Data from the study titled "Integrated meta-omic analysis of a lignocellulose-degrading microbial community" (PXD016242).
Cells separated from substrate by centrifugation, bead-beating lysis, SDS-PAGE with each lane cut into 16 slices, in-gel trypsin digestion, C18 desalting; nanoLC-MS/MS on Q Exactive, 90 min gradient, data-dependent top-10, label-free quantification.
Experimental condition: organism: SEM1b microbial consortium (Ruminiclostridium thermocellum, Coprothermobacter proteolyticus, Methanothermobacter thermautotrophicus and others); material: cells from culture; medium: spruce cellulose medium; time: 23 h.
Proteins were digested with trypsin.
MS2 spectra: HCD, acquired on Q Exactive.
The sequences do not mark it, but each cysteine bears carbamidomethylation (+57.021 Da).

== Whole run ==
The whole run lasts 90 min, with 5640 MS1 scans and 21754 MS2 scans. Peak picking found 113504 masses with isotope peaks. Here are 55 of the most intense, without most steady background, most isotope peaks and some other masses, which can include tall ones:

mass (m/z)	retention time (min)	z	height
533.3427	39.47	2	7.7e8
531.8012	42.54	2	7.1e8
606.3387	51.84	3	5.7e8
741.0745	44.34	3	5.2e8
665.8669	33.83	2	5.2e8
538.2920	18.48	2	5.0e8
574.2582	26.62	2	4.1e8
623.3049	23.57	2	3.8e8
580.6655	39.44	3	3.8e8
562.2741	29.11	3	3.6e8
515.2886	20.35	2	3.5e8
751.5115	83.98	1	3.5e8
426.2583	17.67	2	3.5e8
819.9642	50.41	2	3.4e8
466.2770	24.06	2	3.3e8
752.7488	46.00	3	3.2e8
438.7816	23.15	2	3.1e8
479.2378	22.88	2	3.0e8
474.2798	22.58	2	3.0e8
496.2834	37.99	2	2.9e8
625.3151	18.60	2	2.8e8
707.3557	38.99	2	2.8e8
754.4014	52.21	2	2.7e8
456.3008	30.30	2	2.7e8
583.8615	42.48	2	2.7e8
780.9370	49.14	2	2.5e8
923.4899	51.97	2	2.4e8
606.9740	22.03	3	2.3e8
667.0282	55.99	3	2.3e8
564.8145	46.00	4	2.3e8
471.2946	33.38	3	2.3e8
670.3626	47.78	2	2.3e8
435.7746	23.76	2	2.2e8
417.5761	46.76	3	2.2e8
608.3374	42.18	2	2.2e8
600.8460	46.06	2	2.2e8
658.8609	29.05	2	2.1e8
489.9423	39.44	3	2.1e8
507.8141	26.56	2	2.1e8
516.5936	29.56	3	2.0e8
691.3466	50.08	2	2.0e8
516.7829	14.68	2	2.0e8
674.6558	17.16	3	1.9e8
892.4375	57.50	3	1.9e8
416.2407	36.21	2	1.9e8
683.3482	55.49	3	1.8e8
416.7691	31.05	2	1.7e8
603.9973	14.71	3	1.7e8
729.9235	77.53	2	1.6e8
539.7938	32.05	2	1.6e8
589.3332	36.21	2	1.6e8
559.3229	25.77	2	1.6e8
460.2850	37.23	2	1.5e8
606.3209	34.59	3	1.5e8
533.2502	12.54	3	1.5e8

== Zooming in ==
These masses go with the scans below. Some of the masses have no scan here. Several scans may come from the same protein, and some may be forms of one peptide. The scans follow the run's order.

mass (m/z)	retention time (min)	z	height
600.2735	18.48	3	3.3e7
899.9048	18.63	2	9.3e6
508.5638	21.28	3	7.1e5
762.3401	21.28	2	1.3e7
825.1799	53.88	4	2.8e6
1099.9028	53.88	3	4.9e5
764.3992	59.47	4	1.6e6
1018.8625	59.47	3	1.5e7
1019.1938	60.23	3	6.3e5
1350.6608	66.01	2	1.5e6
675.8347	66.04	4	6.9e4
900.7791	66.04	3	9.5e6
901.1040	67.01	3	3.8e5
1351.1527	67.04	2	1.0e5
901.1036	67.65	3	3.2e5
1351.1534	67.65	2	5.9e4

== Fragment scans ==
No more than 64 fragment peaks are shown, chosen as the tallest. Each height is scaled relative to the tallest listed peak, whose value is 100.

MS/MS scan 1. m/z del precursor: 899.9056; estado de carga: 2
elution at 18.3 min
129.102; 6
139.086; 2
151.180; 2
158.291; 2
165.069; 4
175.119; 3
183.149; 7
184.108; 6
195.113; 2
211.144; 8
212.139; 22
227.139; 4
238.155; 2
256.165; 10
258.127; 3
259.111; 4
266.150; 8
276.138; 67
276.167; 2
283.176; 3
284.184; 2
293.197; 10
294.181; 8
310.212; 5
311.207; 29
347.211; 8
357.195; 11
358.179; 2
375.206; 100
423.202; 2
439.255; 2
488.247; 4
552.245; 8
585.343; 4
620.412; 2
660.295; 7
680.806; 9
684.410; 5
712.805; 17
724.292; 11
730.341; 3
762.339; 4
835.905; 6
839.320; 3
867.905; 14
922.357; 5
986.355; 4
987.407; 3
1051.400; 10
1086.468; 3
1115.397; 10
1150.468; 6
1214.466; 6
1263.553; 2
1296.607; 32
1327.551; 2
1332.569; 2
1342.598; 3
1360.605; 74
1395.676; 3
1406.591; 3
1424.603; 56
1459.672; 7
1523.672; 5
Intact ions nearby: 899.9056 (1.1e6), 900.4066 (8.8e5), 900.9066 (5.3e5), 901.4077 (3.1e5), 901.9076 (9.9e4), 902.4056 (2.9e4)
Fragment ions: {"175.119": "y(1)", "276.167": "y(2)", "986.355": "y(8)", "1115.397": "y(9)", "1214.466": "y(10)", "1327.551": "y(11)", "1424.603": "y(12)", "712.805": "y(12)^2", "276.138": "b(2)", "375.206": "b(3)", "585.343": "b(5)", "684.410": "b(6)", "1263.553": "b(11)", "1406.591": "y(12)-H2O", "212.139": "b(2)-CH4SO", "258.127": "b(2)-H2O", "259.111": "b(2)-NH3", "311.207": "b(3)-CH4SO", "357.195": "b(3)-H2O", "358.179": "b(3)-NH3", "620.412": "b(6)-CH4SO", "347.211": "a(3)", "867.905": "precursor-CH4SO^2", "183.149": "int(PL-CO)", "211.144": "int(PL)", "310.212": "int(VPL)", "439.255": "int(PLVE)"}
Best hit: M(+15.99)KVPLVEM(+31.99)DGDEMTR
Estimated confidence: 65%
Not ruled out: M(+15.99)KVPLVEMDGDEM(+31.99)TR - 25%
These differ only in where the modification sits.
From: Isocitrate dehydrogenase [NADP] (Cthe_0285, A3DC45, Acetivibrio thermocellus)

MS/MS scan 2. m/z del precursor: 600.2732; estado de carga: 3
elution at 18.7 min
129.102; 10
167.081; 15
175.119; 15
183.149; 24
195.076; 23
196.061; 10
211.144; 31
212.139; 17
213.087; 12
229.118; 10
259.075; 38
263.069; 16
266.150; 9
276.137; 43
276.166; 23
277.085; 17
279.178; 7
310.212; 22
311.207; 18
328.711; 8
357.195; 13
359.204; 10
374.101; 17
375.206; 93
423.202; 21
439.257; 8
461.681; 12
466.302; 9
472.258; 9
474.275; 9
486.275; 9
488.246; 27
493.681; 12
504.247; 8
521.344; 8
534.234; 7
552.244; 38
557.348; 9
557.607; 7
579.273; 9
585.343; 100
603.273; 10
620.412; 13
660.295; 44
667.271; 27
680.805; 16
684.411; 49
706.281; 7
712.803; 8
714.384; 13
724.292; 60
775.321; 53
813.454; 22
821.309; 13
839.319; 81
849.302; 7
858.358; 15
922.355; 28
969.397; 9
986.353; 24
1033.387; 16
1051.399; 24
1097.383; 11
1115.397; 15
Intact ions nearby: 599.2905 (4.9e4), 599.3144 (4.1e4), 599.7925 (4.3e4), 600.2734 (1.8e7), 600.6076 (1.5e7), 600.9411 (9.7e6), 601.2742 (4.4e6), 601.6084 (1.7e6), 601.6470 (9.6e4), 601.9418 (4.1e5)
Fragment ions: {"175.119": "y(1)", "276.166": "y(2)", "986.353": "y(8)", "493.681": "y(8)^2", "1115.397": "y(9)", "712.803": "y(12)^2", "276.137": "b(2)", "375.206": "b(3)", "472.258": "b(4)", "585.343": "b(5)", "684.411": "b(6)", "813.454": "b(7)", "680.805": "b(12)^2", "1097.383": "y(9)-H2O", "212.139": "b(2)-CH4SO", "311.207": "b(3)-CH4SO", "357.195": "b(3)-H2O", "521.344": "b(5)-CH4SO", "620.412": "b(6)-CH4SO", "557.348": "a(5)", "310.212": "int(VPL)", "439.257": "int(PLVE)"}
Best hit: M(+15.99)KVPLVEMDGDEM(+31.99)TR
Estimated confidence: 70%
Not ruled out: M(+15.99)KVPLVEM(+31.99)DGDEMTR - 20%
These differ only in where the modification sits.
From: Isocitrate dehydrogenase [NADP] (Cthe_0285, A3DC45, Acetivibrio thermocellus)

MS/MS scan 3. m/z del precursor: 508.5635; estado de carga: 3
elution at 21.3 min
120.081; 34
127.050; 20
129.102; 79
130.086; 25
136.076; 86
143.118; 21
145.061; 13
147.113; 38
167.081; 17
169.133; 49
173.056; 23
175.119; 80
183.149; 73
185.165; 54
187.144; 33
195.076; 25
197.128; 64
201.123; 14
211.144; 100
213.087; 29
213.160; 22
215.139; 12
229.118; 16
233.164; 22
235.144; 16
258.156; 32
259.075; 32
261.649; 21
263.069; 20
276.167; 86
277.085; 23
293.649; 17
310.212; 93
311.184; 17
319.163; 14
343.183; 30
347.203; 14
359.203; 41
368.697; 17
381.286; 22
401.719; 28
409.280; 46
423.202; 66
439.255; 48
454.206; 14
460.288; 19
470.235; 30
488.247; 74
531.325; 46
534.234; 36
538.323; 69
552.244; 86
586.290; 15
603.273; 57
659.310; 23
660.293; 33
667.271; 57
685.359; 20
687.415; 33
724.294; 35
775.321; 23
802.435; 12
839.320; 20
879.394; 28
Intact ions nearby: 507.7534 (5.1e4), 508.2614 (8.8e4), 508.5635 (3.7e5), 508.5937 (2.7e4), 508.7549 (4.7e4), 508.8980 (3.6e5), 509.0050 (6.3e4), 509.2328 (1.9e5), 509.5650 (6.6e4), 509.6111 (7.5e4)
Fragment ions: {"175.119": "y(1)", "276.167": "y(2)", "423.202": "y(3)", "552.244": "y(4)", "667.271": "y(5)", "724.294": "y(6)", "839.320": "y(7)", "197.128": "b(2)", "310.212": "b(3)", "409.280": "b(4)", "538.323": "b(5)", "685.359": "b(6)", "258.156": "y(2)-H2O", "359.203": "y(3)-CH4SO", "488.247": "y(4)-CH4SO", "534.234": "y(4)-H2O", "603.273": "y(5)-CH4SO", "660.293": "y(6)-CH4SO", "775.321": "y(7)-CH4SO", "169.133": "a(2)", "381.286": "a(4)", "439.255": "int(PLVE)", "586.290": "int(PLVEM(+15.99))"}
Best hit: VPLVEM(+15.99)DGDEM(+15.99)TR
Estimated confidence: 95%
Not ruled out: none
From: Isocitrate dehydrogenase [NADP] (Cthe_0285, A3DC45, Acetivibrio thermocellus)

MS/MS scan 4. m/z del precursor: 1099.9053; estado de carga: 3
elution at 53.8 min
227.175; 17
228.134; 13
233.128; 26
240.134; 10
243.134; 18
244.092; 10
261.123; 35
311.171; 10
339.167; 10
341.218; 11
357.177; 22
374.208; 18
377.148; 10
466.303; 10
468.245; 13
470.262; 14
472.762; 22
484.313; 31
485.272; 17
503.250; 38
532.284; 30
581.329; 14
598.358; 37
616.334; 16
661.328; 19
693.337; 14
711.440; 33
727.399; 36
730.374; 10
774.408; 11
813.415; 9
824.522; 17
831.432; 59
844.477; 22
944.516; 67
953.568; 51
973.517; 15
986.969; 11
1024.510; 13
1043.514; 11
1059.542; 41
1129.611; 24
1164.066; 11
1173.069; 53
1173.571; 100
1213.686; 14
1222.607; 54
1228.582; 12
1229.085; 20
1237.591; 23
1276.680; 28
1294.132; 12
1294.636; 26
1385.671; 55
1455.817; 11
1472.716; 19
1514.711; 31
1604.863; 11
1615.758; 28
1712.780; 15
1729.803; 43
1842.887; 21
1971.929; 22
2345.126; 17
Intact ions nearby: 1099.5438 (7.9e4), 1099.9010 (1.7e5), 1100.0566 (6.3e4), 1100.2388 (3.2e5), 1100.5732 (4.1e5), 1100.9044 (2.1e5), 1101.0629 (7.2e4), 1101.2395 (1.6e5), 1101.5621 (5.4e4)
Fragment ions: {"532.284": "y(4)", "661.328": "y(5)", "774.408": "y(6)", "831.432": "y(7)", "944.516": "y(8)", "472.762": "y(8)^2", "1059.542": "y(9)", "1222.607": "y(10)", "1385.671": "y(11)", "693.337": "y(11)^2", "1514.711": "y(12)", "1615.758": "y(13)", "1729.803": "y(14)", "1842.887": "y(15)", "1971.929": "y(16)", "2345.126": "y(19)", "1173.069": "y(19)^2", "1237.591": "y(20)^2", "1294.132": "y(21)^2", "1024.510": "y(25)^3", "227.175": "b(2)", "484.313": "b(4)", "598.358": "b(5)", "711.440": "b(6)", "824.522": "b(7)", "953.568": "b(8)", "1213.686": "b(10)", "1455.817": "b(12)", "813.415": "y(7)-H2O", "1712.780": "y(14)-NH3", "1164.066": "y(19)-H2O^2", "1228.582": "y(20)-H2O^2", "1229.085": "y(20)-NH3^2", "466.303": "b(4)-H2O", "581.329": "b(5)-NH3", "228.134": "int(NL)", "233.128": "int(PY-CO)", "243.134": "int(LE)", "244.092": "int(EN)", "261.123": "int(PY)", "339.167": "int(ENL-H2O)", "341.218": "int(NLL)", "357.177": "int(ENL)", "374.208": "int(PYI)", "470.262": "int(ENLL)", "485.272": "int(IKEN)", "503.250": "int(LEPY)", "616.334": "int(PYIEL)", "730.374": "int(PYIELN)", "1173.571": "y(19)^2+i", "1294.636": "y(21)^2+i"}
Best hit: LIKENLLEPYIELNTEYYDLGLENRDK
Estimated confidence: 99%
Not ruled out: none
From: Isocitrate dehydrogenase [NADP] (Cthe_0285, A3DC45, Acetivibrio thermocellus)

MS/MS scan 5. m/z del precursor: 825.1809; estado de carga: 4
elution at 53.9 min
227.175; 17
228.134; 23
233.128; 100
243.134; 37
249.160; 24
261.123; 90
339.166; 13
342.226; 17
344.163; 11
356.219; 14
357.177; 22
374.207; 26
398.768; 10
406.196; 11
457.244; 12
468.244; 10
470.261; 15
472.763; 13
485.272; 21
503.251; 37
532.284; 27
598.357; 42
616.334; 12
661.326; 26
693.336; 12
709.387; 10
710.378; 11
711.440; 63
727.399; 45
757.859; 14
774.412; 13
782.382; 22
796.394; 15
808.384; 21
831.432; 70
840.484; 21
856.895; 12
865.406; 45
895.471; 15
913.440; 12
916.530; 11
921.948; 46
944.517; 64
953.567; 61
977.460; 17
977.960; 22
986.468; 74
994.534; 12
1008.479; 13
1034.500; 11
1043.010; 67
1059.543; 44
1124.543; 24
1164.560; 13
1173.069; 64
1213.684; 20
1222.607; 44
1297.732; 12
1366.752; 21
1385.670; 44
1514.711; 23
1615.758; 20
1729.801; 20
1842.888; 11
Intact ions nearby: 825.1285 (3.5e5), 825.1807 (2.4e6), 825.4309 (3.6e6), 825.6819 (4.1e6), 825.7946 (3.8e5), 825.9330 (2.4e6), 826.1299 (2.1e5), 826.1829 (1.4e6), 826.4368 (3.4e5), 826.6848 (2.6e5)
The same neutral mass as scan 4, at another charge and at about the same time. Shared peaks include scan 4's y(10), y(11), y(11)^2, y(12), y(13), y(14), y(15) and y(19)^2.
Fragment ions: {"532.284": "y(4)", "661.326": "y(5)", "774.412": "y(6)", "831.432": "y(7)", "944.517": "y(8)", "472.763": "y(8)^2", "1059.543": "y(9)", "1222.607": "y(10)", "1385.670": "y(11)", "693.336": "y(11)^2", "1514.711": "y(12)", "757.859": "y(12)^2", "1615.758": "y(13)", "808.384": "y(13)^2", "1729.801": "y(14)", "865.406": "y(14)^2", "1842.888": "y(15)", "921.948": "y(15)^2", "986.468": "y(16)^2", "1043.010": "y(17)^2", "1124.543": "y(18)^2", "1173.069": "y(19)^2", "782.382": "y(19)^3", "227.175": "b(2)", "598.357": "b(5)", "711.440": "b(6)", "953.567": "b(8)", "1213.684": "b(10)", "856.895": "y(14)-NH3^2", "913.440": "y(15)-NH3^2", "977.460": "y(16)-H2O^2", "977.960": "y(16)-NH3^2", "1034.500": "y(17)-NH3^2", "1164.560": "y(19)-NH3^2", "228.134": "int(NL)", "233.128": "int(PY-CO)", "243.134": "int(LE)", "261.123": "int(PY)", "339.166": "int(ENL-H2O)", "356.219": "int(LLE)", "357.177": "int(ENL)", "374.207": "int(PYI)", "406.196": "int(YIE)", "470.261": "int(ENLL)", "485.272": "int(IKEN)", "503.251": "int(LEPY)", "616.334": "int(PYIEL)"}
Best hit: LIKENLLEPYIELNTEYYDLGLENRDK
Estimated confidence: 99%
Not ruled out: none
From: Isocitrate dehydrogenase [NADP] (Cthe_0285, A3DC45, Acetivibrio thermocellus)

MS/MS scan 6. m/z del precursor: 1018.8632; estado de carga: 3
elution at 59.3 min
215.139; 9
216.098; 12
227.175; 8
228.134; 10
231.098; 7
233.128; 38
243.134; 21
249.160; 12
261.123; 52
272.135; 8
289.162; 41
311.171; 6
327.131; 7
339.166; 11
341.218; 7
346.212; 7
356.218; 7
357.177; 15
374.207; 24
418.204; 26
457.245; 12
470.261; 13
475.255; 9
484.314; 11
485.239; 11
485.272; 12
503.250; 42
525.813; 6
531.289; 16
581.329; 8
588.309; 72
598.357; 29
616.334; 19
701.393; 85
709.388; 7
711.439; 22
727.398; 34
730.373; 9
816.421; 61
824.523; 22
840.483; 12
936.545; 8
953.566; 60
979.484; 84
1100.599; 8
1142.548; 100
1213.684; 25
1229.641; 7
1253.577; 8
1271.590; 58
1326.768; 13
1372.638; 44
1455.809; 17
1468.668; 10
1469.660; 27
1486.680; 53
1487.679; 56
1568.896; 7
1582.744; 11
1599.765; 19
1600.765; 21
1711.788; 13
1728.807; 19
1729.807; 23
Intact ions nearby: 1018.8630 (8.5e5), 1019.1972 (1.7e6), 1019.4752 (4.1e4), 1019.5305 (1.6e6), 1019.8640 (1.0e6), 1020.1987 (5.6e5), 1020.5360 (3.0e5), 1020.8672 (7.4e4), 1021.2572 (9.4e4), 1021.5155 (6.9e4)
Relative to scan 4, the neutral mass is about 243.13 Da lighter. Recurring here: scan 4's b(2), b(4), b(5), b(6), b(7), b(8), b(10) and b(12). Moved by the same mass: scan 4's y(4) to 289.162 (y(2) here), y(5) to 418.204 (y(3) here), y(6) to 531.289 (y(4) here), y(7) to 588.309 (y(5) here), y(8) to 701.393 (y(6) here).
Fragment ions: {"289.162": "y(2)", "418.204": "y(3)", "531.289": "y(4)", "588.309": "y(5)", "701.393": "y(6)", "816.421": "y(7)", "979.484": "y(8)", "1142.548": "y(9)", "1271.590": "y(10)", "1372.638": "y(11)", "1486.680": "y(12)", "1599.765": "y(13)", "1728.807": "y(14)", "227.175": "b(2)", "484.314": "b(4)", "598.357": "b(5)", "711.439": "b(6)", "824.523": "b(7)", "953.566": "b(8)", "525.813": "b(9)^2", "1213.684": "b(10)", "1326.768": "b(11)", "1455.809": "b(12)", "1568.896": "b(13)", "272.135": "y(2)-NH3", "1253.577": "y(10)-H2O", "1468.668": "y(12)-H2O", "1469.660": "y(12)-NH3", "1582.744": "y(13)-NH3", "1711.788": "y(14)-NH3", "581.329": "b(5)-NH3", "936.545": "b(8)-NH3", "215.139": "int(LE-CO)", "216.098": "int(NT)", "228.134": "int(NL)", "231.098": "int(TE)", "233.128": "int(PY-CO)", "243.134": "int(LE)", "261.123": "int(PY)", "339.166": "int(ENL-H2O)", "341.218": "int(NLL)", "356.218": "int(LLE)", "357.177": "int(ENL)", "374.207": "int(PYI)", "470.261": "int(ENLL)", "485.272": "int(IKEN)", "503.250": "int(LEPY)", "616.334": "int(PYIEL)", "730.373": "int(PYIELN)", "1487.679": "y(12)+i", "1600.765": "y(13)+i", "1729.807": "y(14)+i"}
Best hit: LIKENLLEPYIELNTEYYDLGLENR
Estimated confidence: 99%
Not ruled out: none
From: Isocitrate dehydrogenase [NADP] (Cthe_0285, A3DC45, Acetivibrio thermocellus)

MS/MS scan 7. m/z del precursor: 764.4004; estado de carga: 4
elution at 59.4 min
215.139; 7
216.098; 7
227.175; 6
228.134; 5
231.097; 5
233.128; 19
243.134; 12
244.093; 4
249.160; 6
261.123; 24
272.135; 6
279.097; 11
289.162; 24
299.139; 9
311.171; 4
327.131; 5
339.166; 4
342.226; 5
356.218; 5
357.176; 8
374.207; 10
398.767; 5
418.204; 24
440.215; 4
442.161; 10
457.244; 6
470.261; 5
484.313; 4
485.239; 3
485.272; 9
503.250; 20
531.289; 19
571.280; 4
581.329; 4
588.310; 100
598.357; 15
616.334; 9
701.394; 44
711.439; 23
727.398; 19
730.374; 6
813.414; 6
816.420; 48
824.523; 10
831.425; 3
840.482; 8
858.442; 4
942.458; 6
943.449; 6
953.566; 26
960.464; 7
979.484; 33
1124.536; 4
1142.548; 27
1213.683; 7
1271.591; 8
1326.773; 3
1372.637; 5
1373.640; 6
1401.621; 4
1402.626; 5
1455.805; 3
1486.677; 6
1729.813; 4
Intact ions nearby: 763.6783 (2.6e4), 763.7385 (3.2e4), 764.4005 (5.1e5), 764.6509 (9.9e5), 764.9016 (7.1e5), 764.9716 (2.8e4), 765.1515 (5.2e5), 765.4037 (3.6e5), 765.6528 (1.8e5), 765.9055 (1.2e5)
The same neutral mass as scan 6, in a different charge state and at about the same time. Recurring here: that scan's y(5), y(6), y(7), y(8), y(9), y(10), y(11) and y(12).
Fragment ions: {"289.162": "y(2)", "418.204": "y(3)", "531.289": "y(4)", "588.310": "y(5)", "701.394": "y(6)", "816.420": "y(7)", "979.484": "y(8)", "1142.548": "y(9)", "1271.591": "y(10)", "1372.637": "y(11)", "1486.677": "y(12)", "227.175": "b(2)", "484.313": "b(4)", "598.357": "b(5)", "711.439": "b(6)", "824.523": "b(7)", "953.566": "b(8)", "1213.683": "b(10)", "1326.773": "b(11)", "1455.805": "b(12)", "272.135": "y(2)-NH3", "571.280": "y(5)-NH3", "1124.536": "y(9)-H2O", "581.329": "b(5)-NH3", "215.139": "int(LE-CO)", "216.098": "int(NT)", "228.134": "int(NL)", "231.097": "int(TE)", "233.128": "int(PY-CO)", "243.134": "int(LE)", "244.093": "int(EN)", "261.123": "int(PY)", "279.097": "int(YD)", "299.139": "int(YY-CO)", "327.131": "int(YY)", "339.166": "int(ENL-H2O)", "356.218": "int(LLE)", "357.176": "int(ENL)", "374.207": "int(PYI)", "442.161": "int(YYD)", "470.261": "int(ENLL)", "485.272": "int(IKEN)", "503.250": "int(LEPY)", "616.334": "int(PYIEL)", "730.374": "int(PYIELN)", "1373.640": "y(11)+i"}
Best hit: LIKENLLEPYIELNTEYYDLGLENR
Estimated confidence: 99%
Not ruled out: none
From: Isocitrate dehydrogenase [NADP] (Cthe_0285, A3DC45, Acetivibrio thermocellus)

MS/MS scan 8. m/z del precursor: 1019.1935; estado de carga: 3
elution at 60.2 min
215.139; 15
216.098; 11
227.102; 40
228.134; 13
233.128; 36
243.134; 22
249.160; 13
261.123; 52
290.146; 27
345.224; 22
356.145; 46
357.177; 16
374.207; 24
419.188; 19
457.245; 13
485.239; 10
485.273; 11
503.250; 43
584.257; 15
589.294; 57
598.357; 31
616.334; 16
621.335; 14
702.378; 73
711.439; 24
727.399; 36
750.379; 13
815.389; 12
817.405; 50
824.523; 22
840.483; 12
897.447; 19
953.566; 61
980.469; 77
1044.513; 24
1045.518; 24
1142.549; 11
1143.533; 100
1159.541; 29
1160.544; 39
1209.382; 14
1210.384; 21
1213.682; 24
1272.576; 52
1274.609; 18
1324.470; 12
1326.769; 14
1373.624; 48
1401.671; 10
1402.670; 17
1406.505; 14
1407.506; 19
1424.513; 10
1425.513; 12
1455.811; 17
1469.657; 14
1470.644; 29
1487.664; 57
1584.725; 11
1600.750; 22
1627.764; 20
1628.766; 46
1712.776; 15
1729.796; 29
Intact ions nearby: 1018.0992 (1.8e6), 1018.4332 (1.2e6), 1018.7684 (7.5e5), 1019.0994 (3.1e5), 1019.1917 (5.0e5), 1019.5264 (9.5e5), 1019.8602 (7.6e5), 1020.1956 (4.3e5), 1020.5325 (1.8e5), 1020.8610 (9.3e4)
Relative to scan 7, the neutral mass is about 0.99 Da heavier. Recurring here: that scan's b(5), b(6), b(7), b(8), b(10), b(11) and b(12). Moved by the same mass: scan 7's y(2) to 290.146, y(3) to 419.188, y(5) to 589.294, y(6) to 702.378, y(7) to 817.405.
Fragment ions: {"290.146": "y(2)", "419.188": "y(3)", "589.294": "y(5)", "702.378": "y(6)", "817.405": "y(7)", "980.469": "y(8)", "1143.533": "y(9)", "1272.576": "y(10)", "1373.624": "y(11)", "1487.664": "y(12)", "1600.750": "y(13)", "1729.796": "y(14)", "598.357": "b(5)", "711.439": "b(6)", "824.523": "b(7)", "953.566": "b(8)", "1213.682": "b(10)", "1326.769": "b(11)", "1455.811": "b(12)", "1469.657": "y(12)-H2O", "1470.644": "y(12)-NH3", "1712.776": "y(14)-NH3", "215.139": "int(LE-CO)", "216.098": "int(NT)", "227.102": "int(EP)", "228.134": "int(NL)", "233.128": "int(PY-CO)", "243.134": "int(LE)", "261.123": "int(PY)", "357.177": "int(ENL)", "374.207": "int(PYI)", "485.273": "int(IKEN)", "503.250": "int(LEPY)", "616.334": "int(PYIEL)"}
Best hit: LIKENLLEPYIELNTEYYDLGLEN(+0.98)R
Estimated confidence: 99%
Not ruled out: none
From: Isocitrate dehydrogenase [NADP] (Cthe_0285, A3DC45, Acetivibrio thermocellus)

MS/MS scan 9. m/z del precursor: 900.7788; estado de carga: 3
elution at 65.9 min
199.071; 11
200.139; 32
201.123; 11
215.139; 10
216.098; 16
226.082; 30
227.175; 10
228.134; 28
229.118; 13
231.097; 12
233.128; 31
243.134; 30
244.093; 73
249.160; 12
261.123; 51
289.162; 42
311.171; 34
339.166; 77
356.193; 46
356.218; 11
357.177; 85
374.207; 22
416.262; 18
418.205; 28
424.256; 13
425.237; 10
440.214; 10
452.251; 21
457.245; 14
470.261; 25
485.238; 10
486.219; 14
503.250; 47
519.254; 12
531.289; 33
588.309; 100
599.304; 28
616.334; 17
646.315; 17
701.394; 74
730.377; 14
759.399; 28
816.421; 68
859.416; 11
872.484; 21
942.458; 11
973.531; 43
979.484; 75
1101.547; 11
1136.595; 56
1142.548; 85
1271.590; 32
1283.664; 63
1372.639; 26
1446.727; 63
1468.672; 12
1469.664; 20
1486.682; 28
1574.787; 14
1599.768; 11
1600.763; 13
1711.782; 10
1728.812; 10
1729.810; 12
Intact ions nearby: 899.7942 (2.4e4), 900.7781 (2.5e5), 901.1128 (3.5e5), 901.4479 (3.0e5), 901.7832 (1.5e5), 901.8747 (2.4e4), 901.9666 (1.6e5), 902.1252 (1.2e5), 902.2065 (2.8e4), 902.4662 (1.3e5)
Relative to scan 6, this peptide measures about 354.25 Da lighter. Shared peaks include that scan's y(7), y(8), y(9), y(10), y(11), y(12), y(13) and y(14). Shifted by that mass: scan 6's b(6) to 357.177 (b(3) here), b(7) to 470.261 (b(4) here), b(8) to 599.304 (b(5) here), b(10) to 859.416 (b(7) here), b(12) to 1101.547 (b(9) here).
Fragment ions: {"289.162": "y(2)", "418.205": "y(3)", "531.289": "y(4)", "588.309": "y(5)", "701.394": "y(6)", "816.421": "y(7)", "979.484": "y(8)", "1142.548": "y(9)", "1271.590": "y(10)", "1372.639": "y(11)", "1486.682": "y(12)", "1599.768": "y(13)", "1728.812": "y(14)", "244.093": "b(2)", "357.177": "b(3)", "470.261": "b(4)", "599.304": "b(5)", "859.416": "b(7)", "1101.547": "b(9)", "1468.672": "y(12)-H2O", "1469.664": "y(12)-NH3", "1711.782": "y(14)-NH3", "226.082": "b(2)-H2O", "339.166": "b(3)-H2O", "452.251": "b(4)-H2O", "216.098": "a(2)", "201.123": "int(DL-CO)", "215.139": "int(LE-CO)", "227.175": "int(LL)", "229.118": "int(DL)", "231.097": "int(TE)", "233.128": "int(PY-CO)", "243.134": "int(LE)", "261.123": "int(PY)", "356.218": "int(LLE)", "374.207": "int(PYI)", "503.250": "int(LEPY)", "616.334": "int(PYIEL)", "730.377": "int(PYIELN)", "1600.763": "y(13)+i", "1729.810": "y(14)+i"}
Best hit: ENLLEPYIELNTEYYDLGLENR
Estimated confidence: 99%
Not ruled out: none
From: Isocitrate dehydrogenase [NADP] (Cthe_0285, A3DC45, Acetivibrio thermocellus)
Further peaks fit a co-eluting peptide: NLQYFYTLIDDAVAR (2+), giving b(2) 228.134, b(3) 356.193, y(4) 416.262, b(4) 519.254, y(6) 646.315, y(7) 759.399, y(8) 872.484, y(9) 973.531, y(10) 1136.595, y(11) 1283.664, y(12) 1446.727, y(13) 1574.787

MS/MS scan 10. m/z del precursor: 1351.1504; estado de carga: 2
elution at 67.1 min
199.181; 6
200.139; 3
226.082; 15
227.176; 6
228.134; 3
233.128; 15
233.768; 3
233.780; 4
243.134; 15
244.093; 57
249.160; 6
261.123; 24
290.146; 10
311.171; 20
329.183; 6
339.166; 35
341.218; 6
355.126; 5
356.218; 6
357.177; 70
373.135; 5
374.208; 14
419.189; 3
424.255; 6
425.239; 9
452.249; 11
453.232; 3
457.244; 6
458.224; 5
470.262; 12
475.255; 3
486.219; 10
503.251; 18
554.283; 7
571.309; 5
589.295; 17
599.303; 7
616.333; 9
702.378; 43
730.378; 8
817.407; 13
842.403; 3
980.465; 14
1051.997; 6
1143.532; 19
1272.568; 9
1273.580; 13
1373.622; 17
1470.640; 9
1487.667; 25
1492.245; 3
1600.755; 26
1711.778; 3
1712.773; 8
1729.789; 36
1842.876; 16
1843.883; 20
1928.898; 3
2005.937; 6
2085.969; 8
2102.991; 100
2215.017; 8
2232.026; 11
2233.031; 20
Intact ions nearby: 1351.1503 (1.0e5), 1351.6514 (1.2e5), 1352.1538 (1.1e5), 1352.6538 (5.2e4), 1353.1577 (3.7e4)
Against scan 9, this peptide measures about 0.97 Da heavier. The peaks in common include scan 9's b(2), b(3), b(4) and b(5). Moved by the same mass: that scan's y(5) to 589.295, y(6) to 702.378, y(7) to 817.407, y(8) to 980.465, y(9) to 1143.532.
Fragment ions: {"290.146": "y(2)", "419.189": "y(3)", "589.295": "y(5)", "702.378": "y(6)", "817.407": "y(7)", "980.465": "y(8)", "1143.532": "y(9)", "1272.568": "y(10)", "1373.622": "y(11)", "1487.667": "y(12)", "1600.755": "y(13)", "1729.789": "y(14)", "1842.876": "y(15)", "2005.937": "y(16)", "2102.991": "y(17)", "1051.997": "y(17)^2", "2232.026": "y(18)", "244.093": "b(2)", "357.177": "b(3)", "470.262": "b(4)", "599.303": "b(5)", "1470.640": "y(12)-NH3", "1711.778": "y(14)-H2O", "1712.773": "y(14)-NH3", "2085.969": "y(17)-NH3", "2215.017": "y(18)-NH3", "226.082": "b(2)-H2O", "339.166": "b(3)-H2O", "452.249": "b(4)-H2O", "453.232": "b(4)-NH3", "329.183": "a(3)", "571.309": "a(5)", "199.181": "int(LL-CO)", "200.139": "int(NL-CO)", "227.176": "int(LL)", "228.134": "int(NL)", "233.128": "int(PY-CO)", "243.134": "int(LE)", "261.123": "int(PY)", "341.218": "int(NLL)", "356.218": "int(LLE)", "374.208": "int(PYI)", "458.224": "int(ELNT)", "503.251": "int(LEPY)", "616.333": "int(PYIEL)", "730.378": "int(PYIELN)", "1273.580": "y(10)+i", "1843.883": "y(15)+i", "2233.031": "y(18)+i"}
Best hit: ENLLEPYIELNTEYYDLGLEN(+0.98)R
Estimated confidence: 99%
Not ruled out: none
From: Isocitrate dehydrogenase [NADP] (Cthe_0285, A3DC45, Acetivibrio thermocellus)

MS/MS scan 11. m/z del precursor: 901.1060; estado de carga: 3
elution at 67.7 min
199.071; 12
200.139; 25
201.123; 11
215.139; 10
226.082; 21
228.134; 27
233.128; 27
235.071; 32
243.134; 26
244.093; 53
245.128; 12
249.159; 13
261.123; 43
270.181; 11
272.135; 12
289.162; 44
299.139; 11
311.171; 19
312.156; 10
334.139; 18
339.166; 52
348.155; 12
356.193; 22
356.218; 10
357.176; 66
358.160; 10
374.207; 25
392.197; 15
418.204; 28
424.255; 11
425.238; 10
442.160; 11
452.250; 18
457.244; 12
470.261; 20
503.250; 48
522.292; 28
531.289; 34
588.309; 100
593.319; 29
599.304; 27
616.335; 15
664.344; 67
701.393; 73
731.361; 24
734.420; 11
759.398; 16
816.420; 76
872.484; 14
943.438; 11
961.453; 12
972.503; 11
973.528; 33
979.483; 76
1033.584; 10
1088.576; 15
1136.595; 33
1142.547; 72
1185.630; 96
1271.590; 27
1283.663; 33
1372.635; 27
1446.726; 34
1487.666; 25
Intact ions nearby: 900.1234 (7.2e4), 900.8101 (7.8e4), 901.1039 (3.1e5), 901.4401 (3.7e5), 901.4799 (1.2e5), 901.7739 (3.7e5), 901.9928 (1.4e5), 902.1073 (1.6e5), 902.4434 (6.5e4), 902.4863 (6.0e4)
The same neutral mass as scan 10, in a different charge state. A modification may sit on another residue here, which would move the fragments between the two sites. Shared peaks include scan 10's b(2), b(3), b(4), b(5) and y(12).
Fragment ions: {"289.162": "y(2)", "418.204": "y(3)", "531.289": "y(4)", "588.309": "y(5)", "701.393": "y(6)", "816.420": "y(7)", "979.483": "y(8)", "1142.547": "y(9)", "1271.590": "y(10)", "1372.635": "y(11)", "1487.666": "y(12)", "244.093": "b(2)", "357.176": "b(3)", "470.261": "b(4)", "599.304": "b(5)", "972.503": "b(8)", "272.135": "y(2)-NH3", "226.082": "b(2)-H2O", "339.166": "b(3)-H2O", "452.250": "b(4)-H2O", "200.139": "int(NL-CO)", "215.139": "int(LE-CO)", "228.134": "int(NL)", "233.128": "int(PY-CO)", "243.134": "int(LE)", "261.123": "int(PY)", "356.218": "int(LLE)", "358.160": "int(ELN(+0.98))", "374.207": "int(PYI)", "442.160": "int(YYD)", "503.250": "int(LEPY)", "616.335": "int(PYIEL)", "731.361": "int(PYIELN(+0.98))"}
Best hit: ENLLEPYIELN(+0.98)TEYYDLGLENR
Estimated confidence: 90%
Not ruled out: ENLLEPYIELNTEYYDLGLENR at M+1 - 5%
A deamidated peptide is hard to tell from a heavier isotope of the unmodified one.
From: Isocitrate dehydrogenase [NADP] (Cthe_0285, A3DC45, Acetivibrio thermocellus)

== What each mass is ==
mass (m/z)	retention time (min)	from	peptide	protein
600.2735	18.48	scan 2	M(+15.99)KVPLVEMDGDEM(+31.99)TR (site uncertain)	Isocitrate dehydrogenase [NADP] (A3DC45)
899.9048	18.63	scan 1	M(+15.99)KVPLVEM(+31.99)DGDEMTR (site uncertain)	Isocitrate dehydrogenase [NADP] (A3DC45)
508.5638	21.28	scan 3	VPLVEM(+15.99)DGDEM(+15.99)TR	Isocitrate dehydrogenase [NADP] (A3DC45)
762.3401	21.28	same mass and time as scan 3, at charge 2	VPLVEM(+15.99)DGDEM(+15.99)TR	Isocitrate dehydrogenase [NADP] (A3DC45)
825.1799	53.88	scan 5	LIKENLLEPYIELNTEYYDLGLENRDK	Isocitrate dehydrogenase [NADP] (A3DC45)
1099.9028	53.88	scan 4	LIKENLLEPYIELNTEYYDLGLENRDK	Isocitrate dehydrogenase [NADP] (A3DC45)
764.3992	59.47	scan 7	LIKENLLEPYIELNTEYYDLGLENR	Isocitrate dehydrogenase [NADP] (A3DC45)
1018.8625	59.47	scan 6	LIKENLLEPYIELNTEYYDLGLENR	Isocitrate dehydrogenase [NADP] (A3DC45)
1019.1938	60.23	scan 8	LIKENLLEPYIELNTEYYDLGLEN(+0.98)R	Isocitrate dehydrogenase [NADP] (A3DC45)
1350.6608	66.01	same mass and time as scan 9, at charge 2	ENLLEPYIELNTEYYDLGLENR	Isocitrate dehydrogenase [NADP] (A3DC45)
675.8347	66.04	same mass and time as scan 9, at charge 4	ENLLEPYIELNTEYYDLGLENR	Isocitrate dehydrogenase [NADP] (A3DC45)
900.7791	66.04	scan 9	ENLLEPYIELNTEYYDLGLENR	Isocitrate dehydrogenase [NADP] (A3DC45)
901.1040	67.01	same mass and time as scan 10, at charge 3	ENLLEPYIELNTEYYDLGLEN(+0.98)R	Isocitrate dehydrogenase [NADP] (A3DC45)
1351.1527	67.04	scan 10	ENLLEPYIELNTEYYDLGLEN(+0.98)R	Isocitrate dehydrogenase [NADP] (A3DC45)
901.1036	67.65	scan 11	ENLLEPYIELN(+0.98)TEYYDLGLENR	Isocitrate dehydrogenase [NADP] (A3DC45)
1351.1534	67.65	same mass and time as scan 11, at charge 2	ENLLEPYIELN(+0.98)TEYYDLGLENR	Isocitrate dehydrogenase [NADP] (A3DC45)

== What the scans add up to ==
- Scans 1, 2, 3, 4, 5, 6, 7, 8, 9, 10 and 11: 5 peptides of Isocitrate dehydrogenase [NADP] (Cthe_0285, A3DC45, Acetivibrio thermocellus). These scans cover residues 6-20 and 25-51 of its 402 residues.